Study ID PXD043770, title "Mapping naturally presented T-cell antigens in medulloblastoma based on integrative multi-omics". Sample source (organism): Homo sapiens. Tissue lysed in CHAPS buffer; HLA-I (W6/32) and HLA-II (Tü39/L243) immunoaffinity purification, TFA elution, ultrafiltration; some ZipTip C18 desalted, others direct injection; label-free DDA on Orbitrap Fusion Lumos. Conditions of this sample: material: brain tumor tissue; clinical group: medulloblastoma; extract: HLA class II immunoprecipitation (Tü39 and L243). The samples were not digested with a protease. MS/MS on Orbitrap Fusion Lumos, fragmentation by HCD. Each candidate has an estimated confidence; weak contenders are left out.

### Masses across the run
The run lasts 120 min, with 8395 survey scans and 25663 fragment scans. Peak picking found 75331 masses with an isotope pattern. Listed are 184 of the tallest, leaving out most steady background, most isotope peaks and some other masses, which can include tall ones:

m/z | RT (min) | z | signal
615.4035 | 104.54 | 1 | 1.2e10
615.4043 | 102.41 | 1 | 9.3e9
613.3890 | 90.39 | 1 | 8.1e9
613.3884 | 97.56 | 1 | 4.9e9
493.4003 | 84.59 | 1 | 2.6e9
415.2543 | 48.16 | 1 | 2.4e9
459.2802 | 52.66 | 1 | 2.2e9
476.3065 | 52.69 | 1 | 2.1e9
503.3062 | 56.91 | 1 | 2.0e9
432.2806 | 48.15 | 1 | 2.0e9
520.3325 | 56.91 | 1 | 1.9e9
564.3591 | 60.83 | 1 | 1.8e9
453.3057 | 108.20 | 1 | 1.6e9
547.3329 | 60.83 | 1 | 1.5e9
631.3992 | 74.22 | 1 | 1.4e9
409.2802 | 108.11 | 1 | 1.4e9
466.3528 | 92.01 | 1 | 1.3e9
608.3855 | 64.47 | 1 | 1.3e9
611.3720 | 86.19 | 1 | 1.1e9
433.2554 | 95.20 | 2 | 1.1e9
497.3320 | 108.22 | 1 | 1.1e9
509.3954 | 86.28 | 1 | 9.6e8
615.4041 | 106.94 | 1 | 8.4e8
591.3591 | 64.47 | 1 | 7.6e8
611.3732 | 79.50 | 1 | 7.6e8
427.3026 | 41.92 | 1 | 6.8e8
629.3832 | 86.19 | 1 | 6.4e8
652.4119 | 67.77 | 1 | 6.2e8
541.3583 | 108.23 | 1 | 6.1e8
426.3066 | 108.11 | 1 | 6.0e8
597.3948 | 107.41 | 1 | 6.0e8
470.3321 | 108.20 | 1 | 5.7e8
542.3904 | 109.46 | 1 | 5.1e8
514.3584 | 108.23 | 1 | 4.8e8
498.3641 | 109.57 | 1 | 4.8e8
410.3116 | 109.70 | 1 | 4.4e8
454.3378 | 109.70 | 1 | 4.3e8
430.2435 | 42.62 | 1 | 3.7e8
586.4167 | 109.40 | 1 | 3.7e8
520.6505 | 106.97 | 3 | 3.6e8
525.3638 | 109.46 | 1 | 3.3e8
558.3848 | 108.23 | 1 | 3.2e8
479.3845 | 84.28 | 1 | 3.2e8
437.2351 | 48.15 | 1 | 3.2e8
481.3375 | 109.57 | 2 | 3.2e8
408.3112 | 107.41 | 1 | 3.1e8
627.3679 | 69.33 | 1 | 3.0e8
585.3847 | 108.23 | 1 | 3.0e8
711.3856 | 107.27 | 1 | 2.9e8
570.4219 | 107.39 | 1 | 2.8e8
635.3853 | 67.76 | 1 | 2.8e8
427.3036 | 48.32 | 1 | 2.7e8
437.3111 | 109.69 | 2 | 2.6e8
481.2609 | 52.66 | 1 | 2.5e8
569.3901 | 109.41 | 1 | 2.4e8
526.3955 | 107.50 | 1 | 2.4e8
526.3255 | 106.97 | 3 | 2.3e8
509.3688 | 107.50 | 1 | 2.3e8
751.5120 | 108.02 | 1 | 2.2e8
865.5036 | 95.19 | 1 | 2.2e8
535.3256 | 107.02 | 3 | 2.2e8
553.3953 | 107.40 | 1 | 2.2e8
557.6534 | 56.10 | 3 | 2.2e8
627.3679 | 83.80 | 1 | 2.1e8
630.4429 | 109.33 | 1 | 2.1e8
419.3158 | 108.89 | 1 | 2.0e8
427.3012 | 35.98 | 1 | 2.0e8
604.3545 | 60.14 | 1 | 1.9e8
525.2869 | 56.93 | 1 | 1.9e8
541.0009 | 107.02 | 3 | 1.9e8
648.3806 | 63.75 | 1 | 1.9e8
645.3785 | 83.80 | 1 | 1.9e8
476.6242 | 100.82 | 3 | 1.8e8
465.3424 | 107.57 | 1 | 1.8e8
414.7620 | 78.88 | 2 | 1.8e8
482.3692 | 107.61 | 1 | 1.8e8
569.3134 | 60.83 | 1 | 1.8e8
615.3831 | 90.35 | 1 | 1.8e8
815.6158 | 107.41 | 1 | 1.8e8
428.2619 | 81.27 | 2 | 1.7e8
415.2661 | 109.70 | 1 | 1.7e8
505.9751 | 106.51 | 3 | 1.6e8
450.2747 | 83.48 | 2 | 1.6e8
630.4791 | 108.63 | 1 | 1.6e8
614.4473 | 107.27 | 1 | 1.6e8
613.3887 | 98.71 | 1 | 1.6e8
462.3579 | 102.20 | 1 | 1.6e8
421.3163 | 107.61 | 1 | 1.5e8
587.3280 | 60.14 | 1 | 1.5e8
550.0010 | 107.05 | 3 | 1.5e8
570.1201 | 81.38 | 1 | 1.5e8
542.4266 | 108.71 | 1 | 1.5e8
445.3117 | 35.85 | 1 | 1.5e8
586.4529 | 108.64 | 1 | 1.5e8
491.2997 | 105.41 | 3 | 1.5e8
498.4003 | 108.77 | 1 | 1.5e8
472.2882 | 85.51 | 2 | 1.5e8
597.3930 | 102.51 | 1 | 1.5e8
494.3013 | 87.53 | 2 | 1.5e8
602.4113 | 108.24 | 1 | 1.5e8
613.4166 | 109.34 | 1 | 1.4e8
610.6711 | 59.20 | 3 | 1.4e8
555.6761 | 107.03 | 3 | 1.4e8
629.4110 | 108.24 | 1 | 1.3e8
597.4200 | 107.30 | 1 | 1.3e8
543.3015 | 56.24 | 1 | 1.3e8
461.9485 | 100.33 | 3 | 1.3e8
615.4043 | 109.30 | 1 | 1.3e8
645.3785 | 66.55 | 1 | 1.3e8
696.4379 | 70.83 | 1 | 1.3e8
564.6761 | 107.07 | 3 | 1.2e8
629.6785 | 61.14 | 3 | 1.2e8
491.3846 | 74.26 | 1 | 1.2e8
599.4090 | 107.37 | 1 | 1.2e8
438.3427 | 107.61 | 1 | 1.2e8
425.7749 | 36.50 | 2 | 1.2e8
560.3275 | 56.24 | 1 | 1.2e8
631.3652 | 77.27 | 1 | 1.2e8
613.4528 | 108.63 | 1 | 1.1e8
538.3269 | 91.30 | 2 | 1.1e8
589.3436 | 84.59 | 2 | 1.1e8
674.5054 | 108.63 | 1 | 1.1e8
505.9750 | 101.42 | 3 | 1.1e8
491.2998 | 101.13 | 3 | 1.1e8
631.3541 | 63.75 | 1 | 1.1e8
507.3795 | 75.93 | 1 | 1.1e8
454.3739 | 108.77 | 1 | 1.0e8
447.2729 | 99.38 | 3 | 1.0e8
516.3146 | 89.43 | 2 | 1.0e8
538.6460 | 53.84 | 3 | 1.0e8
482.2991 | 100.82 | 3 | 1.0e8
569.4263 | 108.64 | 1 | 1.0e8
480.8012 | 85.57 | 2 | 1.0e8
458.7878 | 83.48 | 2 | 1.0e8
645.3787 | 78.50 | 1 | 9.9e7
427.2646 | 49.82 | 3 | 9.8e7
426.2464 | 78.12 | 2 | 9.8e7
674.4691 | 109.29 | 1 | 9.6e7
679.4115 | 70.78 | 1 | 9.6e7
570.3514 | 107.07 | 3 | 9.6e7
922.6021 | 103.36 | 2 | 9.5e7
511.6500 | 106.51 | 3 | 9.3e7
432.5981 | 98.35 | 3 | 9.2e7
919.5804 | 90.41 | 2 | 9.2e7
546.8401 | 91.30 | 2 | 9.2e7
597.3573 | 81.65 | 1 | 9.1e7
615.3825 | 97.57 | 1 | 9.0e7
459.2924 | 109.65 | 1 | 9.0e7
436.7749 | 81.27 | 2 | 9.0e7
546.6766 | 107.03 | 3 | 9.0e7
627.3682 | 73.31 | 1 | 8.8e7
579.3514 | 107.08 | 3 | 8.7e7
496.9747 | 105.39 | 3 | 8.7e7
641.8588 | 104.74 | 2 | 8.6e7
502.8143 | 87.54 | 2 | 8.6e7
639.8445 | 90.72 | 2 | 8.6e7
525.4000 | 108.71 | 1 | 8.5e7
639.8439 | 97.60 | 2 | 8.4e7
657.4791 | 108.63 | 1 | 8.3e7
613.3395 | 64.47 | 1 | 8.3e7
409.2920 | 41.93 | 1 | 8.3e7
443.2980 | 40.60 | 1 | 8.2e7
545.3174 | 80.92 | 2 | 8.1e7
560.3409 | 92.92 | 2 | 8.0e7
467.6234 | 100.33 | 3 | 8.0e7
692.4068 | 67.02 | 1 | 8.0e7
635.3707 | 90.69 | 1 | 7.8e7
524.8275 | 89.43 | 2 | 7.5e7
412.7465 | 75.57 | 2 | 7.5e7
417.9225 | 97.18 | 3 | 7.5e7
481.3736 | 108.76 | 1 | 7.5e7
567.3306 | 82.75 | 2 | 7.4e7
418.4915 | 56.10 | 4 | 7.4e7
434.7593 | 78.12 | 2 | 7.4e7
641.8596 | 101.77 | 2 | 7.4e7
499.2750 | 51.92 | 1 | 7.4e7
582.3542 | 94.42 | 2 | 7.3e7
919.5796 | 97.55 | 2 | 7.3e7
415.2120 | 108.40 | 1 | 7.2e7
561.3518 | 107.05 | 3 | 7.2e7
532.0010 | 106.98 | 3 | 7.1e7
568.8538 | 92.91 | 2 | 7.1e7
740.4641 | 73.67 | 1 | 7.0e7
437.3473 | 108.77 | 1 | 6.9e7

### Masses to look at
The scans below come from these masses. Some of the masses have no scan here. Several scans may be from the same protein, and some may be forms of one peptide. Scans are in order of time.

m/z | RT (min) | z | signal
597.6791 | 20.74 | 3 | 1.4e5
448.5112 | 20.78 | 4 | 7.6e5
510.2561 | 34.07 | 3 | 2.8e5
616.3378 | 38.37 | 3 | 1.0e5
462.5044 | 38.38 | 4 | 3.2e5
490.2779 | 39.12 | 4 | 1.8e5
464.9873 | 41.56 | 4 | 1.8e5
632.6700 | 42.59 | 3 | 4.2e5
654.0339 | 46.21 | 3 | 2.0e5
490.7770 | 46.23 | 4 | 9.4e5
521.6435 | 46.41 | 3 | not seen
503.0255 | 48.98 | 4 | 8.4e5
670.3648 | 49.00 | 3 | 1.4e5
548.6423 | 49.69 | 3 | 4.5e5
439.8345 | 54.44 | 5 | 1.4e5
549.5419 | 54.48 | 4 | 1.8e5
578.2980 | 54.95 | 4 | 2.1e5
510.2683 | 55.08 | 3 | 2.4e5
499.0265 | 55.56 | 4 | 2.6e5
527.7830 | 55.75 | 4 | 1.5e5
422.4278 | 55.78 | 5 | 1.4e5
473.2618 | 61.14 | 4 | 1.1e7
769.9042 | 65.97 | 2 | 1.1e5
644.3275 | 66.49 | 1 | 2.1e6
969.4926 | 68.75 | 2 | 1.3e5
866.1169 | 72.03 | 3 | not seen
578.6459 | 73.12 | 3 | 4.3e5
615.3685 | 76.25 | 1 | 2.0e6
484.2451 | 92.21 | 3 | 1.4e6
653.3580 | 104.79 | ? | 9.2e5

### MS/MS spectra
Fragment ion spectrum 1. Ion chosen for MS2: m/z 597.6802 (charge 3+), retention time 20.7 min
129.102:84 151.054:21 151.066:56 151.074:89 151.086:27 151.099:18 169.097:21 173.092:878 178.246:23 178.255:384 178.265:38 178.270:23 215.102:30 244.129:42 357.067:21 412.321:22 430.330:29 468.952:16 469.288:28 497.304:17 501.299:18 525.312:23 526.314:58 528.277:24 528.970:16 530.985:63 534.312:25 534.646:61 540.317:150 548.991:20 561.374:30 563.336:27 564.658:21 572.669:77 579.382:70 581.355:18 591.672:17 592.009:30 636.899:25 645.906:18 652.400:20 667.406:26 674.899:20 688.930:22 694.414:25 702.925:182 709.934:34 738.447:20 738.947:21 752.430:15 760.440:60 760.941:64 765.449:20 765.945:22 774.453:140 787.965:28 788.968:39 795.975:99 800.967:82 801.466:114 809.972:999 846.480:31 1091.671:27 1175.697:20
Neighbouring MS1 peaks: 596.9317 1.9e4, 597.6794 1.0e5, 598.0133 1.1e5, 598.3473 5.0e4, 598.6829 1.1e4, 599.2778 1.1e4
Peaks accounted for: y2 at 173.09, y3 at 244.13, y13++ at 738.45, y14++ at 788.97, y14+++ at 526.31, y15++ at 846.48, y15+++ at 564.66, b2 at 215.10, b9 at 1091.67, b11++ at 645.91, b12++ at 709.93, b13++ at 774.45, b14++ at 809.97, b11-H2O++ at 636.90, b13-H2O++ at 765.45, b13-NH3++ at 765.95, b14-H2O++ at 800.97, b14-NH3++ at 801.47, precursor-H2O+++ at 591.67, precursor-NH3+++ at 592.01, internal AP at 169.10, y13++ M+1 at 738.95
Likeliest peptide: VDTKLKRLHKAQEAPG
ID confidence: almost certain

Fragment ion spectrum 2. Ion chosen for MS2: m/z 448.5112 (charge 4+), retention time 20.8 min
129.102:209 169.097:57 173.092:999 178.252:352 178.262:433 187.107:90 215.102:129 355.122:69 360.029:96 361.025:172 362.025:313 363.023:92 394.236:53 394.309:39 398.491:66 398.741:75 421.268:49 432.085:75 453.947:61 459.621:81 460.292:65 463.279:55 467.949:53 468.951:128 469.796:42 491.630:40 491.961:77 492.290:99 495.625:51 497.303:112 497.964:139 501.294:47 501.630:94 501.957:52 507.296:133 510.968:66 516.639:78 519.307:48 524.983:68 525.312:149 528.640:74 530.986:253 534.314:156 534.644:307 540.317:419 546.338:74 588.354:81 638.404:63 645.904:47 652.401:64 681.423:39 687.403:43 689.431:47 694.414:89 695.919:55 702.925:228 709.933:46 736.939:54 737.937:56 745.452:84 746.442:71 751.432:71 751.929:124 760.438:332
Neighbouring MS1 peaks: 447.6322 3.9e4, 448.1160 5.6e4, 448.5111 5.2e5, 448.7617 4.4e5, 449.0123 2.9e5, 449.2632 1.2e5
Same neutral mass as scan 1, in a different charge state and at about the same time. Shared peaks include scan 1's b2, b11++, b12++ and y2.
Peaks accounted for: y2 at 173.09, b2 at 215.10, b7++ at 421.27, b9++ at 546.34, b11++ at 645.90, b12++ at 709.93, b13+++ at 516.64, b14+++ at 540.32, a2 at 187.11
Likeliest peptide: VDTKLKRLHKAQEAPG
ID confidence: highly likely

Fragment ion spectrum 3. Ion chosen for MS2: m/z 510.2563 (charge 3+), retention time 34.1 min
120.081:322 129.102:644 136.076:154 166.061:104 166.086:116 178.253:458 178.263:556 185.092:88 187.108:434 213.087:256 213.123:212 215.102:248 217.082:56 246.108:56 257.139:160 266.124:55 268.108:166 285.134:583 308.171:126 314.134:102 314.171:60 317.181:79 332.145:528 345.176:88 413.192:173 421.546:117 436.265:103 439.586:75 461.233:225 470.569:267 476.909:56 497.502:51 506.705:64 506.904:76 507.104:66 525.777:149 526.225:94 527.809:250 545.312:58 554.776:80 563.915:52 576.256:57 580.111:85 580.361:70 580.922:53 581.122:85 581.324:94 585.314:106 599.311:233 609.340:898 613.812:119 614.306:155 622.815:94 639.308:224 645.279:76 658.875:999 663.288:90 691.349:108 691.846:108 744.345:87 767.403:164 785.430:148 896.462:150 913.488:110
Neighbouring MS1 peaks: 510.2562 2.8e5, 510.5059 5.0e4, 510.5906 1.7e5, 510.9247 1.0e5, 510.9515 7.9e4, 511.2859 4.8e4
Peaks accounted for: y3 at 332.15, y5 at 526.23, y6 at 639.31, y7 at 767.40, y11++ at 622.82, y12++ at 691.35, y12+++ at 461.23, b2 at 285.13, b3 at 413.19, b4 at 576.26, b5 at 663.29, b10++ at 599.31, y2-H2O at 217.08, y3-H2O at 314.13, y11-H2O++ at 613.81, y11-NH3++ at 614.31, b5-H2O at 645.28, b6-H2O at 744.35, a2 at 257.14, internal LGH at 308.17, internal KLGH at 436.27, imm(F) at 120.08, imm(Y) at 136.08, y12++ M+1 at 691.85
Likeliest peptide: FHQYSVKLGHPDT
ID confidence: almost certain

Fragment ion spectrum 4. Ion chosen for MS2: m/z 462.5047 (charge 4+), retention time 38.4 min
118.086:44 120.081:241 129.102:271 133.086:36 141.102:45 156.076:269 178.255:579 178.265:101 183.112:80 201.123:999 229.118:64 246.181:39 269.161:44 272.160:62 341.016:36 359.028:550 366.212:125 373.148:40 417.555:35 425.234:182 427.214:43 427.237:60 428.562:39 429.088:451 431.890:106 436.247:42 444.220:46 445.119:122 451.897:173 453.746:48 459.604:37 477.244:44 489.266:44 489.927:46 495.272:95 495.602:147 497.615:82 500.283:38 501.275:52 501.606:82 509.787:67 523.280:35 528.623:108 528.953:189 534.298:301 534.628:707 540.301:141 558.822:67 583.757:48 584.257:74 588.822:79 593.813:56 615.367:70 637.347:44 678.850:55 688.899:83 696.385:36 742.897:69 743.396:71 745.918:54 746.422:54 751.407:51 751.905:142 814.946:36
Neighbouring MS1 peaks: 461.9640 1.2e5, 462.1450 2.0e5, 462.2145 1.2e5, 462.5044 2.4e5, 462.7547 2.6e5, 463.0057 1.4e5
Peaks accounted for: y1 at 118.09, y2 at 246.18, y4 at 489.27, y9++ at 558.82, y10++ at 615.37, y11++ at 688.90, y11+++ at 459.60, y12++ at 745.92, y12+++ at 497.62, y13+++ at 540.30, b2 at 229.12, a2 at 201.12, internal KKEN at 500.28, imm(F) at 120.08, y12++ M+1 at 746.42
Likeliest peptide: DLQNFLKKENKNEKV
ID confidence: almost certain

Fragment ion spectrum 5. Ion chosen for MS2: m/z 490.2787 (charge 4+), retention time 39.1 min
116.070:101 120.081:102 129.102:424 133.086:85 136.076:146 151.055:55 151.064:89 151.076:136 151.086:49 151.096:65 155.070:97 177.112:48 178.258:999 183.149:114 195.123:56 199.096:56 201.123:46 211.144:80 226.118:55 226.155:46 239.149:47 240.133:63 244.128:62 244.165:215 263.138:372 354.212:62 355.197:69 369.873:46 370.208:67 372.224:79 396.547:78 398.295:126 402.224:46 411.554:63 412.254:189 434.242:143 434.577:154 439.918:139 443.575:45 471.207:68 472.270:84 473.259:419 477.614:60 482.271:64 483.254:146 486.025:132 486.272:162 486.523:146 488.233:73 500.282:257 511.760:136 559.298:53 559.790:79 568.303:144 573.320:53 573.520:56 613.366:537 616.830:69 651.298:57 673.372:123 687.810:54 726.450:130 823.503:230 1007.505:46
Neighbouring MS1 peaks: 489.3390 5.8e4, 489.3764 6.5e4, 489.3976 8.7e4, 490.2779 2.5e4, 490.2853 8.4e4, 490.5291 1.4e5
Peaks accounted for: y2 at 244.17, y3 at 372.22, y4 at 500.28, y5 at 613.37, y6 at 726.45, y7 at 823.50, y7++ at 412.25, b4 at 488.23, b5 at 651.30, b8++ at 511.76, b9++ at 568.30, b10++ at 616.83, b10+++ at 411.55, b11++ at 673.37, y1-H2O at 129.10, y2-H2O at 226.16, y3-H2O at 354.21, y3-NH3 at 355.20, y4-H2O at 482.27, y4-NH3 at 483.25, b2-H2O at 240.13, b4-NH3 at 471.21, b9-H2O++ at 559.30, b9-NH3++ at 559.79, precursor-NH3++++ at 486.03, internal LQQ at 370.21, imm(Y) at 136.08, precursor-NH3++++ M+1 at 486.27, precursor-NH3++++ M+2 at 486.52
Likeliest peptide: KETEYKDKIPLLQQPK
ID confidence: almost certain

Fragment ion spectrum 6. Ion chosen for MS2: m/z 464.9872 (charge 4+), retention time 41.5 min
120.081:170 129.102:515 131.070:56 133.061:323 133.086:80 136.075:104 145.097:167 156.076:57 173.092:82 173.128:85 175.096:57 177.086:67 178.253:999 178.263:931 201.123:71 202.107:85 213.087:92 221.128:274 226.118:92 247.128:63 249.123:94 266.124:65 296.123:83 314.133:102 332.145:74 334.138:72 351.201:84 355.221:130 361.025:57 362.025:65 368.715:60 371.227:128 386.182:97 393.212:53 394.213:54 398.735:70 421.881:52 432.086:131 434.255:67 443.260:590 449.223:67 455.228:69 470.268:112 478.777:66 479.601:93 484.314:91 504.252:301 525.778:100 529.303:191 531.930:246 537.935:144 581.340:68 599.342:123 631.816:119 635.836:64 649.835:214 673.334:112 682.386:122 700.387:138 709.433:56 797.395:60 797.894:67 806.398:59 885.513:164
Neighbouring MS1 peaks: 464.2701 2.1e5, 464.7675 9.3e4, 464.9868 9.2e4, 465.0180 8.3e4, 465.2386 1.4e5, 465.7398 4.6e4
Peaks accounted for: y1 at 133.06, y11+++ at 394.21, b2 at 249.12, b3 at 386.18, b11++ at 649.84, b13+++ at 504.25, b14++ at 806.40, b14+++ at 537.94, b14-H2O++ at 797.40, a2 at 221.13, internal PDT-H2O at 296.12, internal PDT at 314.13, imm(F) at 120.08, imm(Y) at 136.08, b14-H2O++ M+1 at 797.89
Likeliest peptide: TFHQYSVKLGHPDTLN
ID confidence: highly likely

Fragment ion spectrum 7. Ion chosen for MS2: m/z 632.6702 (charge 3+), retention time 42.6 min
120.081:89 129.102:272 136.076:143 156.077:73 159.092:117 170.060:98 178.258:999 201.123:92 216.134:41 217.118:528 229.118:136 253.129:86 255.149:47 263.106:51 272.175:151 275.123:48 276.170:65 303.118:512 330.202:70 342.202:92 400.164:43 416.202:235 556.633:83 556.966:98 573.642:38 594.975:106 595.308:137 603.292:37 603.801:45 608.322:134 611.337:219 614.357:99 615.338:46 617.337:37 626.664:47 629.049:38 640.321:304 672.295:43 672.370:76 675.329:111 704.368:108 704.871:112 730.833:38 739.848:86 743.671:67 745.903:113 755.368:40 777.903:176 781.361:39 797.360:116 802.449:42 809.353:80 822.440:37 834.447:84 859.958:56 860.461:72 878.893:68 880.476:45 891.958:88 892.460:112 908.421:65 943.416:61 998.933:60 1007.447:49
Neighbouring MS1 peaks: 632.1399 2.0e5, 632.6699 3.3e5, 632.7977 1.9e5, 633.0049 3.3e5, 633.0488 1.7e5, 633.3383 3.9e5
Peaks accounted for: y1 at 156.08, y2 at 253.13, y3 at 400.16, y10++ at 640.32, y11++ at 704.37, y12++ at 777.90, y13++ at 834.45, y13+++ at 556.63, y14++ at 891.96, y14+++ at 594.98, b2 at 229.12, b3 at 342.20, b13++ at 822.44, y10-CH4SO++ at 608.32, y11-CH4SO++ at 672.37, y12-CH4SO++ at 745.90, y13-CH4SO++ at 802.45, y14-CH4SO++ at 859.96, a2 at 201.12, precursor-CH4SO+++ at 611.34, precursor-H2O+++ at 626.66, imm(F) at 120.08, y13+++ M+1 at 556.97, y14+++ M+1 at 595.31, y11++ M+1 at 704.87, y14-CH4SO++ M+1 at 860.46, y14++ M+1 at 892.46
Likeliest peptide: IDIFKPVRKHFDM(+15.99)PH
ID confidence: almost certain

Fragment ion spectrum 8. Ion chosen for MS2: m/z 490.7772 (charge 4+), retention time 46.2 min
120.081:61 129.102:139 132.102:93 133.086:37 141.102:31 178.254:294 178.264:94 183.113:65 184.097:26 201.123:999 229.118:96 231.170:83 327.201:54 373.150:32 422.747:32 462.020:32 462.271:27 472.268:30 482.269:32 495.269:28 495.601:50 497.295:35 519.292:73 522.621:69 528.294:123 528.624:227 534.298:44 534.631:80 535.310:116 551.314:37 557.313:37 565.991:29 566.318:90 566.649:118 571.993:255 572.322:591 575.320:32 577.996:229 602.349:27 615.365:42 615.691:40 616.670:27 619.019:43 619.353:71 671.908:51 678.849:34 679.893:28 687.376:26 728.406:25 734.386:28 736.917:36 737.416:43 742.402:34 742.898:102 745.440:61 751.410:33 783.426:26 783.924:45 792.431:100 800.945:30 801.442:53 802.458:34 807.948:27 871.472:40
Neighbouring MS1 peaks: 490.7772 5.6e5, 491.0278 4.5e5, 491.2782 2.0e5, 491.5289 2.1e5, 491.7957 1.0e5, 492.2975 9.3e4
Against scan 4, the neutral mass is about 113.09 Da heavier. Shared peaks include scan 4's b2. Moved by the same mass, divided by the ion's charge: that scan's y1 to 231.17 (y2 here), y4 to 602.35 (y5 here), y9++ to 615.37 (y10++ here), y10++ to 671.91 (y11++ here), y11++ to 745.44 (y12++ here).
Peaks accounted for: y1 at 132.10, y2 at 231.17, y5 at 602.35, y7++ at 422.75, y9++ at 551.31, y10++ at 615.37, y11++ at 671.91, y12++ at 745.44, y12+++ at 497.30, y13++ at 802.46, y13+++ at 535.31, y14+++ at 578.00, y15+++ at 615.69, y15++++ at 462.02, b2 at 229.12, a2 at 201.12, imm(F) at 120.08, y15++++ M+1 at 462.27
Likeliest peptide: DLQNFLKKENKNEKVI
ID confidence: almost certain

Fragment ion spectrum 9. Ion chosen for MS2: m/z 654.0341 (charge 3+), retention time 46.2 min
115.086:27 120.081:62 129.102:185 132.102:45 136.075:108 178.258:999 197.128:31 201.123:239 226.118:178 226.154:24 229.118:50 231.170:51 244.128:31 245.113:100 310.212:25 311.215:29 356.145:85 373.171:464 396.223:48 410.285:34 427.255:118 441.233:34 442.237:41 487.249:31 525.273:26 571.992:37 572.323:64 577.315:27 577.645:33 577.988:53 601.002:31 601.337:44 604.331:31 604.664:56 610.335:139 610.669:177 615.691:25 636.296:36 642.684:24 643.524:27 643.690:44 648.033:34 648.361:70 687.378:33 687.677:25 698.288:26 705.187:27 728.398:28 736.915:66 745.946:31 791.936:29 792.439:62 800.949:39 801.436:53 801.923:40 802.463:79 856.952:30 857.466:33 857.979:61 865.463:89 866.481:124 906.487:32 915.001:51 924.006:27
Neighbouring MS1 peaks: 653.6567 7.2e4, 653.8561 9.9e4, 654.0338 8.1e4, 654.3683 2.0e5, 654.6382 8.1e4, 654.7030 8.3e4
The same neutral mass as scan 8, at another charge and at about the same time. The peaks in common include scan 8's b2, y1, y2, y13++ and y15+++.
Peaks accounted for: y1 at 132.10, y2 at 231.17, y13++ at 802.46, y14++ at 866.48, y15+++ at 615.69, b2 at 229.12, b14++ at 865.46, b15++ at 915.00, y14-NH3++ at 857.98, b14-NH3++ at 856.95, b15-NH3++ at 906.49, a2 at 201.12, precursor-H2O+++ at 648.03, precursor-NH3+++ at 648.36, imm(F) at 120.08
Likeliest peptide: DLQNFLKKENKNEKVI
ID confidence: highly likely

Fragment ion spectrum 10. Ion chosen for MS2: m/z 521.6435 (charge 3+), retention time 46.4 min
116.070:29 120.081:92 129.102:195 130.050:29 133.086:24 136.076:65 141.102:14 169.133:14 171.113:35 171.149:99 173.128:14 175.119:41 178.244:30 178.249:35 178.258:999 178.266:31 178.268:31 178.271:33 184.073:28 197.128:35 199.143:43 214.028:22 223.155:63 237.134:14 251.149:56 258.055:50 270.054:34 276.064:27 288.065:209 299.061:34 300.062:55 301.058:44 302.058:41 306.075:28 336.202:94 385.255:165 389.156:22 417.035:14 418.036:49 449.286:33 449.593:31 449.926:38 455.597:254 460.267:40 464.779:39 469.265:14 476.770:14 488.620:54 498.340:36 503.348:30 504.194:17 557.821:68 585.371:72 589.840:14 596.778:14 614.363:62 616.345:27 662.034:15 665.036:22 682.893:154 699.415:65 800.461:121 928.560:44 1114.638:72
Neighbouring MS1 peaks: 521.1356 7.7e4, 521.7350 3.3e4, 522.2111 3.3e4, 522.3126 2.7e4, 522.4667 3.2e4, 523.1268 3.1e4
Peaks accounted for: y1 at 175.12, y3 at 385.26, y4 at 498.34, y5 at 585.37, y6 at 699.42, y7 at 800.46, y8 at 928.56, y8++ at 464.78, y9 at 1114.64, y9++ at 557.82, y10++ at 614.36, y11++ at 682.89, y11+++ at 455.60, y12+++ at 488.62, b2 at 199.14, b3 at 336.20, b4 at 449.29, b10++ at 589.84, a2 at 171.15
Likeliest peptide: VVHIWKTNSLPLR
ID confidence: almost certain

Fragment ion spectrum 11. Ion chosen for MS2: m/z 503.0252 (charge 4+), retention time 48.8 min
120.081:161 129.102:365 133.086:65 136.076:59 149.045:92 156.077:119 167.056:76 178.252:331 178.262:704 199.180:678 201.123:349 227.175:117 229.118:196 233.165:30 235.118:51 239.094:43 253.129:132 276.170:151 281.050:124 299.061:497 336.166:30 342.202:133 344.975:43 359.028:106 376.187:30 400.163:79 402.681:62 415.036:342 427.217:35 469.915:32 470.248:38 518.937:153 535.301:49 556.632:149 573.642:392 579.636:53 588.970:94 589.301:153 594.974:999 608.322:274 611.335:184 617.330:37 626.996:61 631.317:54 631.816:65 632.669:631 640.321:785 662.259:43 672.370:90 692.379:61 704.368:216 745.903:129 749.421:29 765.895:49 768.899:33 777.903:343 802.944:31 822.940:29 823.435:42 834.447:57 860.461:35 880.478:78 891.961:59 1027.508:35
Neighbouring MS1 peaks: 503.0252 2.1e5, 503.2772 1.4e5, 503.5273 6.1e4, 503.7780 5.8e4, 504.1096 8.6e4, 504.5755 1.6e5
Against scan 7, this peptide measures about 113.08 Da heavier. Shared peaks include scan 7's y3, y10++, y11++, y12++, y13++, y13+++, y14++ and y14+++. Moved by the same mass: scan 7's b2 to 342.20 (b3 here).
Peaks accounted for: y1 at 156.08, y2 at 253.13, y3 at 400.16, y5 at 662.26, y10++ at 640.32, y10+++ at 427.22, y11++ at 704.37, y11+++ at 469.92, y12++ at 777.90, y12+++ at 518.94, y13++ at 834.45, y13+++ at 556.63, y14++ at 891.96, y14+++ at 594.97, y15+++ at 632.67, b2 at 227.18, b3 at 342.20, y2-H2O at 235.12, y3-CH4SO at 336.17, y10-CH4SO++ at 608.32, y10-H2O++ at 631.32, y11-CH4SO++ at 672.37, y12-CH4SO++ at 745.90, y12-H2O++ at 768.90, a2 at 199.18, internal ID-CO at 201.12, internal ID at 229.12, internal FK at 276.17, internal DIF at 376.19, imm(F) at 120.08, y11+++ M+1 at 470.25, y10-H2O++ M+1 at 631.82
Likeliest peptide: IIDIFKPVRKHFDM(+15.99)PH
ID confidence: almost certain

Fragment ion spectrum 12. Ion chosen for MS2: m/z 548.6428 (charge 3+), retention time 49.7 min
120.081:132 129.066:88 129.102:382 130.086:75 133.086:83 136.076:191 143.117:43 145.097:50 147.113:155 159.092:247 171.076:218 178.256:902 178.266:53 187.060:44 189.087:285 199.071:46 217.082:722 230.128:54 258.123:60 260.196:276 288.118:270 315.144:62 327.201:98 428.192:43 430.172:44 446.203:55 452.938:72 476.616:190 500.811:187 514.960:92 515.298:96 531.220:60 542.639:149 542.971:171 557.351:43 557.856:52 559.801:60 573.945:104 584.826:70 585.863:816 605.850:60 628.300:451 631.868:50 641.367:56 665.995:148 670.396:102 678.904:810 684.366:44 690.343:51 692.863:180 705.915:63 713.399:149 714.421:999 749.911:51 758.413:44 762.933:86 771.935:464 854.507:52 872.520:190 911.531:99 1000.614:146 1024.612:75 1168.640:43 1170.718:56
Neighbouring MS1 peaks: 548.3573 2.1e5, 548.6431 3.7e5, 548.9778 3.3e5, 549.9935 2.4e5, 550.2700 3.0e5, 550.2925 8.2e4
Peaks accounted for: y1 at 147.11, y2 at 260.20, y7 at 872.52, y8 at 1000.61, y8++ at 500.81, y9++ at 557.35, y10 at 1170.72, y10++ at 585.86, y11++ at 678.90, y11+++ at 452.94, y12++ at 714.42, y12+++ at 476.62, y13++ at 771.94, y13+++ at 514.96, b2 at 217.08, b3 at 288.12, b5 at 531.22, b12++ at 692.86, y1-H2O at 129.10, y1-NH3 at 130.09, y7-H2O at 854.51, y11-NH3++ at 670.40, y12-NH3++ at 705.92, y13-H2O++ at 762.93, b2-H2O at 199.07, a2 at 189.09, precursor-H2O+++ at 542.64, precursor-NH3+++ at 542.97, internal AW-CO at 230.13, internal AW at 258.12, internal AWG at 315.14, internal DAWG at 430.17, imm(W) at 159.09, y13+++ M+1 at 515.30, y9++ M+1 at 557.86
Likeliest peptide: TDAWGIKVERVEIK
ID confidence: almost certain

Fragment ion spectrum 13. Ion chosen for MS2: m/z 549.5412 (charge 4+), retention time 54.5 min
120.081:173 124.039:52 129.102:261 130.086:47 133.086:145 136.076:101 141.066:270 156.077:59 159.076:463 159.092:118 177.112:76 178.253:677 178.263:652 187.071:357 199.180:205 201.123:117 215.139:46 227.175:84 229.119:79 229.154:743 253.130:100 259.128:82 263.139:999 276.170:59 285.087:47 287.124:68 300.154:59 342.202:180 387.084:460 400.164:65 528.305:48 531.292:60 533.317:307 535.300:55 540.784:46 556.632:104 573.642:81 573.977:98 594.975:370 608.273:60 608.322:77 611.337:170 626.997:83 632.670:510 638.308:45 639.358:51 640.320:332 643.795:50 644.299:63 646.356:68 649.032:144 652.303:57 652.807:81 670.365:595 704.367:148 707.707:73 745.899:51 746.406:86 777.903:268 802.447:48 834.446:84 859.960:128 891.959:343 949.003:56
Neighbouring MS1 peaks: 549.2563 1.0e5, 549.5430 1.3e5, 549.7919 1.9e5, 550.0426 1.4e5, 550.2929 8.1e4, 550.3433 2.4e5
Against scan 11, this peptide measures about 186.06 Da heavier. Recurring here: scan 11's y10++, y11++, y12++, y13++, y13+++, y14++, y14+++ and y15+++.
Peaks accounted for: y1 at 156.08, y2 at 253.13, y3 at 400.16, y10++ at 640.32, y11++ at 704.37, y12++ at 777.90, y13++ at 834.45, y13+++ at 556.63, y14++ at 891.96, y14+++ at 594.98, y15+++ at 632.67, y16+++ at 670.37, b2 at 187.07, b3 at 300.15, y10-CH4SO++ at 608.32, y12-CH4SO++ at 745.90, y13-CH4SO++ at 802.45, y14-CH4SO++ at 859.96, a2 at 159.08, internal IID at 342.20, imm(F) at 120.08, y12-CH4SO++ M+1 at 746.41
Likeliest peptide: GEIIDIFKPVRKHFDM(+15.99)PH
ID confidence: almost certain

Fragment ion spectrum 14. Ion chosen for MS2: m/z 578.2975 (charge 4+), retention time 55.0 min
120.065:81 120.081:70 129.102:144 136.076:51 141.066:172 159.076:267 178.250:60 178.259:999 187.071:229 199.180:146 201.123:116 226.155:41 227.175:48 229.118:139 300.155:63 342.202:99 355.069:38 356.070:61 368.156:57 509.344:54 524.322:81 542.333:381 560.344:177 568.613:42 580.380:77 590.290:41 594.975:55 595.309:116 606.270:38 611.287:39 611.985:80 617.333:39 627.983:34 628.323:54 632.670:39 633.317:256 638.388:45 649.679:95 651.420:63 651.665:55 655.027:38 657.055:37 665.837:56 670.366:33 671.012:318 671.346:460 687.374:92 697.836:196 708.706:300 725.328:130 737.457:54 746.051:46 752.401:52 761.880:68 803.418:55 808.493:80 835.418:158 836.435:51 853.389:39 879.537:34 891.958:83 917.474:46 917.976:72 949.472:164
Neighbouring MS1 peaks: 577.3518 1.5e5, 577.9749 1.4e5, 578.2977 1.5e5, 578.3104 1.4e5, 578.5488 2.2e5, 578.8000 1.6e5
Against scan 13, this peptide measures about 115.03 Da heavier. The peaks in common include scan 13's b2 and b3. Moved by the same mass, divided by the ion's charge: scan 13's y2 to 368.16 (y3 here), y10++ to 697.84 (y11++ here), y11++ to 761.88 (y12++ here), y12++ to 835.42 (y13++ here), y13++ to 891.96 (y14++ here).
Peaks accounted for: y3 at 368.16, y11++ at 697.84, y12++ at 761.88, y13++ at 835.42, y14++ at 891.96, y14+++ at 594.98, y15++ at 949.47, y15+++ at 633.32, y16+++ at 671.01, y17+++ at 708.71, b2 at 187.07, b3 at 300.16, y11-CH4SO++ at 665.84, y13-CH4SO++ at 803.42, y15-CH4SO++ at 917.47, a2 at 159.08, internal IID at 342.20, imm(F) at 120.08, y14+++ M+1 at 595.31, y16+++ M+1 at 671.35, y15-CH4SO++ M+1 at 917.98
Likeliest peptide: GEIIDIFKPVRKHFDM(+15.99)PHD
ID confidence: highly likely

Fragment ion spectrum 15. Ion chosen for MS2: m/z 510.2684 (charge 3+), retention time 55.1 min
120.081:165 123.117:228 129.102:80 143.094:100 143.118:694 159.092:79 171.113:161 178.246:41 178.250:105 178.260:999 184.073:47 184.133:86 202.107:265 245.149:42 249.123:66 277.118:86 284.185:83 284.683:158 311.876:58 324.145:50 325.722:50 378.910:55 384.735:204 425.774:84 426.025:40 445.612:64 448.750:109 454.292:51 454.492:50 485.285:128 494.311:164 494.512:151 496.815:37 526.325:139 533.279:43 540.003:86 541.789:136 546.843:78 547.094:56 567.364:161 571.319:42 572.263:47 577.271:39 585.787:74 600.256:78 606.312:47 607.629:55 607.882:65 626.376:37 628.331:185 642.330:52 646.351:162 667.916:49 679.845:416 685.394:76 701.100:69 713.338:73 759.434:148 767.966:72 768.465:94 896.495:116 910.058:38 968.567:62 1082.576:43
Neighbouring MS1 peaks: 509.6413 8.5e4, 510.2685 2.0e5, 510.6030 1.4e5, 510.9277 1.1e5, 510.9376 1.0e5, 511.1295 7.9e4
Peaks accounted for: y7 at 646.35, y8 at 759.43, y9 at 896.50, y9++ at 448.75, y10 at 1082.58, y10++ at 541.79, y11++ at 606.31, y12++ at 679.85, b2 at 171.11, y10-NH3++ at 533.28, a2 at 143.12, internal FEWH at 600.26, imm(F) at 120.08, imm(W) at 159.09
Likeliest peptide: AVFEWHITKGGNIG
ID confidence: highly likely

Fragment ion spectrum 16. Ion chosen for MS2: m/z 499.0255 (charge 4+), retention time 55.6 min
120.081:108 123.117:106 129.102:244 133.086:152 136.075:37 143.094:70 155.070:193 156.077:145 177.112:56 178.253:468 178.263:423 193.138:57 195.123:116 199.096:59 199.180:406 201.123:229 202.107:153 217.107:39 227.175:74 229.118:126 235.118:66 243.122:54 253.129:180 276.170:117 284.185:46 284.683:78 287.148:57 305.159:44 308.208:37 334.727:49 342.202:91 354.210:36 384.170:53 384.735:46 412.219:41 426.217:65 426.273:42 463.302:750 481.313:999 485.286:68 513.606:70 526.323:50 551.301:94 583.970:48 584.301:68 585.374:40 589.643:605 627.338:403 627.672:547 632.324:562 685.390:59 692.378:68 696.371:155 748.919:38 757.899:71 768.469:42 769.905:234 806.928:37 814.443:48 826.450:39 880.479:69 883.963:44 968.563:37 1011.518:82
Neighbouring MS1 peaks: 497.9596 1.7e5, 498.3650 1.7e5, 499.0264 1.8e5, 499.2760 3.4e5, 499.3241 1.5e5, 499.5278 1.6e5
Against scan 11, this peptide measures about 16.00 Da lighter. Recurring here: that scan's b2, b3, y1 and y2. Shifted by that mass, divided by the ion's charge: scan 11's y3 to 384.17, y10++ to 632.32, y11++ to 696.37, y12++ to 769.91, y12+++ to 513.61.
Peaks accounted for: y1 at 156.08, y2 at 253.13, y3 at 384.17, y10++ at 632.32, y11++ at 696.37, y12++ at 769.91, y12+++ at 513.61, y13++ at 826.45, y13+++ at 551.30, y14++ at 883.96, y14+++ at 589.64, y15+++ at 627.34, b2 at 227.18, b3 at 342.20, y2-H2O at 235.12, a2 at 199.18, imm(F) at 120.08, y15+++ M+1 at 627.67
Likeliest peptide: IIDIFKPVRKHFDMPH
ID confidence: almost certain

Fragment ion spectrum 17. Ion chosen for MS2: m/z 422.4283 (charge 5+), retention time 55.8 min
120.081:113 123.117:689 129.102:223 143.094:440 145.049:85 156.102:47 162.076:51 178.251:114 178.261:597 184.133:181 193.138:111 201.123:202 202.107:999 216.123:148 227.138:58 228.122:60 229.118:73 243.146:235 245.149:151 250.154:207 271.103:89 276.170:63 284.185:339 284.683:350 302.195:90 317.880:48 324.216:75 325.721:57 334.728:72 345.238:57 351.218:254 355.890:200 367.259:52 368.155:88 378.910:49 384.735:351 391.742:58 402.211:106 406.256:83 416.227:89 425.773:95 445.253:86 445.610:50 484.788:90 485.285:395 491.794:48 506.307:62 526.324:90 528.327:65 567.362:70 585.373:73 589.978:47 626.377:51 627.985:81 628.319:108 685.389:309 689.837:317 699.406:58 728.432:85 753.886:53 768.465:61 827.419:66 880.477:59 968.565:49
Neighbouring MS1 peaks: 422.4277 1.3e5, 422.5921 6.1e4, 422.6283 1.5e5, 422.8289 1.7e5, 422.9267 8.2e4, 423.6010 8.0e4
Relative to scan 16, the neutral mass is about 115.03 Da heavier. Shifted by that mass, divided by the ion's charge: that scan's y1 to 271.10 (y2 here), y2 to 368.16 (y3 here), y10++ to 689.84 (y11++ here), y11++ to 753.89 (y12++ here), y12++ to 827.42 (y13++ here).
Peaks accounted for: y2 at 271.10, y3 at 368.16, y11++ at 689.84, y12++ at 753.89, y13++ at 827.42, y15+++ at 627.99, imm(F) at 120.08, y15+++ M+1 at 628.32
Likeliest peptide: IIDIFKPVRKHFDMPHD
ID confidence: highly likely

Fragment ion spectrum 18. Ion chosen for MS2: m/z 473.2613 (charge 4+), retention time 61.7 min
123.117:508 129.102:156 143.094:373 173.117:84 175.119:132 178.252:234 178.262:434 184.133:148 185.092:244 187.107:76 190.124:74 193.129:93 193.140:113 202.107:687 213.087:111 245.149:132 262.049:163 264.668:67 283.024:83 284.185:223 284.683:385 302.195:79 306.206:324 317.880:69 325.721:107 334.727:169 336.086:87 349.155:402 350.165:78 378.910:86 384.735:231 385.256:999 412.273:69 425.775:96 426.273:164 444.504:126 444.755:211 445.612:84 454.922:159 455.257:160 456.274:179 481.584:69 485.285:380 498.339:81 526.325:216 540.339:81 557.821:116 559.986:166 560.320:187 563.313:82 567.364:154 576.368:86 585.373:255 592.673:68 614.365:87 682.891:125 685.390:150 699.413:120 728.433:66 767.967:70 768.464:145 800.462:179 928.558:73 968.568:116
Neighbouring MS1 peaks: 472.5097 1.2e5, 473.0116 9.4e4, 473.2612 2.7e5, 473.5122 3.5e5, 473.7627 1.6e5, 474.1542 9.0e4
Relative to scan 10, this peptide measures about 327.11 Da heavier. Recurring here: scan 10's y4, y5, y6, y7, y8, y9++, y10++ and y11++.
Peaks accounted for: y1 at 175.12, y3 at 385.26, y3++ at 193.13, y4 at 498.34, y5 at 585.37, y6 at 699.41, y7 at 800.46, y8 at 928.56, y9++ at 557.82, y10++ at 614.37, y11++ at 682.89, y14+++ at 559.99, y15++++ at 444.50, b2 at 213.09, y5-H2O at 567.36, y5-H2O++ at 284.19, y8-NH3++ at 456.27, a2 at 185.09, y15++++ M+1 at 444.76, y14+++ M+1 at 560.32
Likeliest peptide: DPDVVHIWKTNSLPLR
ID confidence: almost certain

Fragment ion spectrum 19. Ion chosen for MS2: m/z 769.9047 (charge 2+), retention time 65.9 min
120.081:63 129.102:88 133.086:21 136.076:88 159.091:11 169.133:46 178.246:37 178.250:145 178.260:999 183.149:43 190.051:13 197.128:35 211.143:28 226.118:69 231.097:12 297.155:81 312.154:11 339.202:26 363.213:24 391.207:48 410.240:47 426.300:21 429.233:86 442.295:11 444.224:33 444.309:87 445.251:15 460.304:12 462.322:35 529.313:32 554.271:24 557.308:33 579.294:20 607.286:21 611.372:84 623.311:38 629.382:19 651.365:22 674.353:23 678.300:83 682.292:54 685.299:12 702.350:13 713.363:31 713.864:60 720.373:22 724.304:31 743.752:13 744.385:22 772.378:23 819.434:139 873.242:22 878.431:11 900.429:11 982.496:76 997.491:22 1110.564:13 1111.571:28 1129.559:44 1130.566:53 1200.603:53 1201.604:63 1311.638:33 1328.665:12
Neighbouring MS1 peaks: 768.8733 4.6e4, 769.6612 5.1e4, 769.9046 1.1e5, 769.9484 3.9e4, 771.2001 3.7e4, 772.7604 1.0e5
Peaks accounted for: y4 at 429.23, y6 at 623.31, y8 at 819.43, y9 at 982.50, y10 at 1129.56, y11 at 1200.60, y12 at 1328.67, y13++ at 713.36, b2 at 211.14, b3 at 339.20, b4 at 410.24, b5 at 557.31, b6 at 720.37, b10 at 1110.56, y10-H2O at 1111.57, y12-NH3 at 1311.64, b6-H2O at 702.35, a2 at 183.15, a5 at 529.31, internal PQA at 297.16, internal PVD at 312.15, internal PVGH at 391.21, internal PQAF at 444.22, internal PQAFY at 607.29, imm(F) at 120.08, imm(Y) at 136.08, y10 M+1 at 1130.57, y11 M+1 at 1201.60
Likeliest peptide: LPQAFYPVGHPVDV
ID confidence: almost certain

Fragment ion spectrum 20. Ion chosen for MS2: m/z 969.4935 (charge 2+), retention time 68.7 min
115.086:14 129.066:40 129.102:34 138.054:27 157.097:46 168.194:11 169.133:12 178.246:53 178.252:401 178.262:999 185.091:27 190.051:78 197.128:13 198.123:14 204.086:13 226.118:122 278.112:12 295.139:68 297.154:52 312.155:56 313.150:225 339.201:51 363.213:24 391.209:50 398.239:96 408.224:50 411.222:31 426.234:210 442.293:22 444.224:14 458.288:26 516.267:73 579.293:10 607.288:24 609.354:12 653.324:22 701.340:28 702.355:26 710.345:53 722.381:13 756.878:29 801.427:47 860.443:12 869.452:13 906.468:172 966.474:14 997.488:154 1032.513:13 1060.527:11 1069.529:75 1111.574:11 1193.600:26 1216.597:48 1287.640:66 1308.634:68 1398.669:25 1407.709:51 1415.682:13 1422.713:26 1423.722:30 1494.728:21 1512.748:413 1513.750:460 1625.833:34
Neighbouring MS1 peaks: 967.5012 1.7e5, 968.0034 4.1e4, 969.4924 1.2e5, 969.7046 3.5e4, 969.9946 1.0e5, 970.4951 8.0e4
Peaks accounted for: y5 at 516.27, y6 at 653.32, y7 at 710.35, y9 at 906.47, y10 at 1069.53, y11 at 1216.60, y12 at 1287.64, y13 at 1415.68, y14 at 1512.75, y14++ at 756.88, y15 at 1625.83, b2 at 185.09, b3 at 313.15, b4 at 426.23, b7 at 722.38, b8 at 869.45, b9 at 1032.51, b13 at 1422.71, y13-NH3 at 1398.67, y14-H2O at 1494.73, b3-H2O at 295.14, b4-H2O at 408.22, a2 at 157.10, a4 at 398.24, internal PQA at 297.15, internal PVD at 312.16, internal PQL at 339.20, internal PVGH at 391.21, internal PVDV at 411.22, internal PQAF at 444.22, internal PQAFY at 607.29, b13 M+1 at 1423.72, y14 M+1 at 1513.75
Likeliest peptide: SPQLPQAFYPVGHPVDVS
ID confidence: almost certain

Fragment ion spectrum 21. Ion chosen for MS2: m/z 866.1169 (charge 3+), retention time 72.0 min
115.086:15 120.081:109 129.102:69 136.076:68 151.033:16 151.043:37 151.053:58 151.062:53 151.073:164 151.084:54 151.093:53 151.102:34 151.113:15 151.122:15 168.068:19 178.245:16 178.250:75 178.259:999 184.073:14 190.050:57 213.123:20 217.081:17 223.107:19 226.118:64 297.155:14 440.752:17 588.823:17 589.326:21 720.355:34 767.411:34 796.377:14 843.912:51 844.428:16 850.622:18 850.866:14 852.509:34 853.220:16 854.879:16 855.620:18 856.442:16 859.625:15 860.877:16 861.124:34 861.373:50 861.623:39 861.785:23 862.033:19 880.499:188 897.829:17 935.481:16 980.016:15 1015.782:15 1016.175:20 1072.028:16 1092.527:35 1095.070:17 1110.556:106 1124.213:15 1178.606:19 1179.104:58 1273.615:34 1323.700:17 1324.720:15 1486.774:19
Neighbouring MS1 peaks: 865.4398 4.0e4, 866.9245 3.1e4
Peaks accounted for: y2 at 223.11, y7 at 720.36, y11 at 1110.56, y12 at 1273.62, b7 at 767.41, b8 at 880.50, b8++ at 440.75, b11++ at 588.82, b12 at 1323.70, b13 at 1486.77, b22-H2O++ at 1178.61, b22-NH3++ at 1179.10, internal PQA at 297.16, imm(F) at 120.08, imm(Y) at 136.08, b11++ M+1 at 589.33
Likeliest peptide: IGRQSPQLPQAFYPVGHPVDVSFG
ID confidence: highly likely

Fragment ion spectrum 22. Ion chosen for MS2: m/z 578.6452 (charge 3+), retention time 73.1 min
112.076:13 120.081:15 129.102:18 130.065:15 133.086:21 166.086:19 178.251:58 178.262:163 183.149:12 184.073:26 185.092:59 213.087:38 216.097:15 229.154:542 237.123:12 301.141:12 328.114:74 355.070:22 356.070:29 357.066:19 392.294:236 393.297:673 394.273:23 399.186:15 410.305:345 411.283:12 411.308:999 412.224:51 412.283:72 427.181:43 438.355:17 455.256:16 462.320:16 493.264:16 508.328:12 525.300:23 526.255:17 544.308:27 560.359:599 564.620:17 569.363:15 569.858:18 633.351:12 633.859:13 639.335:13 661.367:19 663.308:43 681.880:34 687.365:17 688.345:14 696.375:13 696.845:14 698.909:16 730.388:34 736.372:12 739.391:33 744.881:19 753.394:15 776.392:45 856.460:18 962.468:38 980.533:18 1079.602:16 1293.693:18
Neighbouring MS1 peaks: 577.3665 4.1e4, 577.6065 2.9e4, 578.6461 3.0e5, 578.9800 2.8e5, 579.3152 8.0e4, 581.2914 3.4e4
Peaks accounted for: y2 at 229.15, b2 at 213.09, b3 at 328.11, b4 at 427.18, b5 at 526.26, b6 at 663.31, b7 at 776.39, b8 at 962.47, b12++ at 696.85, b13++ at 753.39, y5-H2O at 525.30, b13-NH3++ at 744.88, a2 at 185.09, a4 at 399.19
Likeliest peptide: DPDVVHIWKTNSLPL
ID confidence: almost certain

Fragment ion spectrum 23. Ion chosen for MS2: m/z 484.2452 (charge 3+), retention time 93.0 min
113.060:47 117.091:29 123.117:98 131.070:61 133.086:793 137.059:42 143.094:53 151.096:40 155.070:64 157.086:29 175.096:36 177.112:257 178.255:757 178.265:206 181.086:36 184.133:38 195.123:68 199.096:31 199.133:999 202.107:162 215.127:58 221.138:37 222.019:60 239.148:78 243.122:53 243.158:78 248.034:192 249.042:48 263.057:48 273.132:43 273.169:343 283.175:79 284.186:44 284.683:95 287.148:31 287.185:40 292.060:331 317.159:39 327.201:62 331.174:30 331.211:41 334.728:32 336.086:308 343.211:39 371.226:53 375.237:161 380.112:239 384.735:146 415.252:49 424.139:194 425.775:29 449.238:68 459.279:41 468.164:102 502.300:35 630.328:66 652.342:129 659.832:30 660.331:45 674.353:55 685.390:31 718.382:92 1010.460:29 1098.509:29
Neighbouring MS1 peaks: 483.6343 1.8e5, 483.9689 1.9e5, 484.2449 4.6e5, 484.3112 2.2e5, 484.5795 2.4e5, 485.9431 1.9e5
Peaks accounted for: nothing assigned
Likeliest peptide: no confident match

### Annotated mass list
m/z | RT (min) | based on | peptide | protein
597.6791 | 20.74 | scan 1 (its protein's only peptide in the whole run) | VDTKLKRLHKAQEAPG | MMRN2 (rests on one peptide)
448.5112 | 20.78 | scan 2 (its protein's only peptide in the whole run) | VDTKLKRLHKAQEAPG | MMRN2 (rests on one peptide)
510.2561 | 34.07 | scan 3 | FHQYSVKLGHPDT | S100A9
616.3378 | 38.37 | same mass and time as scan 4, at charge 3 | DLQNFLKKENKNEKV | S100A9
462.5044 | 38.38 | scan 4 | DLQNFLKKENKNEKV | S100A9
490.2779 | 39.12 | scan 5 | KETEYKDKIPLLQQPK | PAM
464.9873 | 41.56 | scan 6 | TFHQYSVKLGHPDTLN | S100A9
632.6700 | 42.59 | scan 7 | IDIFKPVRKHFDM(+15.99)PH | PAM
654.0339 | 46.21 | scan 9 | DLQNFLKKENKNEKVI | S100A9
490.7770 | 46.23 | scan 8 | DLQNFLKKENKNEKVI | S100A9
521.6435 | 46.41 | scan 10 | VVHIWKTNSLPLR | PLXNC1
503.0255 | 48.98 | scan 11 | IIDIFKPVRKHFDM(+15.99)PH | PAM
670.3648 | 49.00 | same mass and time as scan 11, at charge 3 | IIDIFKPVRKHFDM(+15.99)PH | PAM
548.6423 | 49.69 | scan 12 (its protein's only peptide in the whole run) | TDAWGIKVERVEIK | STOM (rests on one peptide)
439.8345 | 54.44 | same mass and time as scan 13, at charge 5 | GEIIDIFKPVRKHFDM(+15.99)PH | PAM
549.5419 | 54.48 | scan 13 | GEIIDIFKPVRKHFDM(+15.99)PH | PAM
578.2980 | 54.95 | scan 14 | GEIIDIFKPVRKHFDM(+15.99)PHD | PAM
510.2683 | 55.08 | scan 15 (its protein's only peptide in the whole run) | AVFEWHITKGGNIG | HSD17B4 (rests on one peptide)
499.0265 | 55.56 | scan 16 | IIDIFKPVRKHFDMPH | PAM
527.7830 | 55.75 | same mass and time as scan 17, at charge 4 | IIDIFKPVRKHFDMPHD | PAM
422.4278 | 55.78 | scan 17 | IIDIFKPVRKHFDMPHD | PAM
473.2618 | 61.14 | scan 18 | DPDVVHIWKTNSLPLR | PLXNC1
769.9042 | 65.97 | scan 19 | LPQAFYPVGHPVDV | PAM
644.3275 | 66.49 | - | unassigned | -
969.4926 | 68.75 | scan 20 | SPQLPQAFYPVGHPVDVS | PAM
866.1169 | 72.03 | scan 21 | IGRQSPQLPQAFYPVGHPVDVSFG | PAM
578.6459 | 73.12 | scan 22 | DPDVVHIWKTNSLPL | PLXNC1
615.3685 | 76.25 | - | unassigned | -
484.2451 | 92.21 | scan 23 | unassigned | -
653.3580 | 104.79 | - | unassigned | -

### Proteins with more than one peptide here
- Scans 3, 4, 6, 8 and 9: 4 peptides of Protein S100-A9 (S100A9, P06702). These scans cover residues 18-33 and 44-59 of its 114 residues.
- Scans 5, 7, 11, 13, 14, 16, 17, 19, 20 and 21: 9 peptides of Peptidyl-glycine alpha-amidating monooxygenase (PAM, P19021). These scans cover residues 258-281, 363-378 and 766-784 of its 973 residues.
- Scans 10, 18 and 22: 3 peptides of Plexin-C1 (PLXNC1, O60486). These scans cover residues 1402-1417 of its 1568 residues.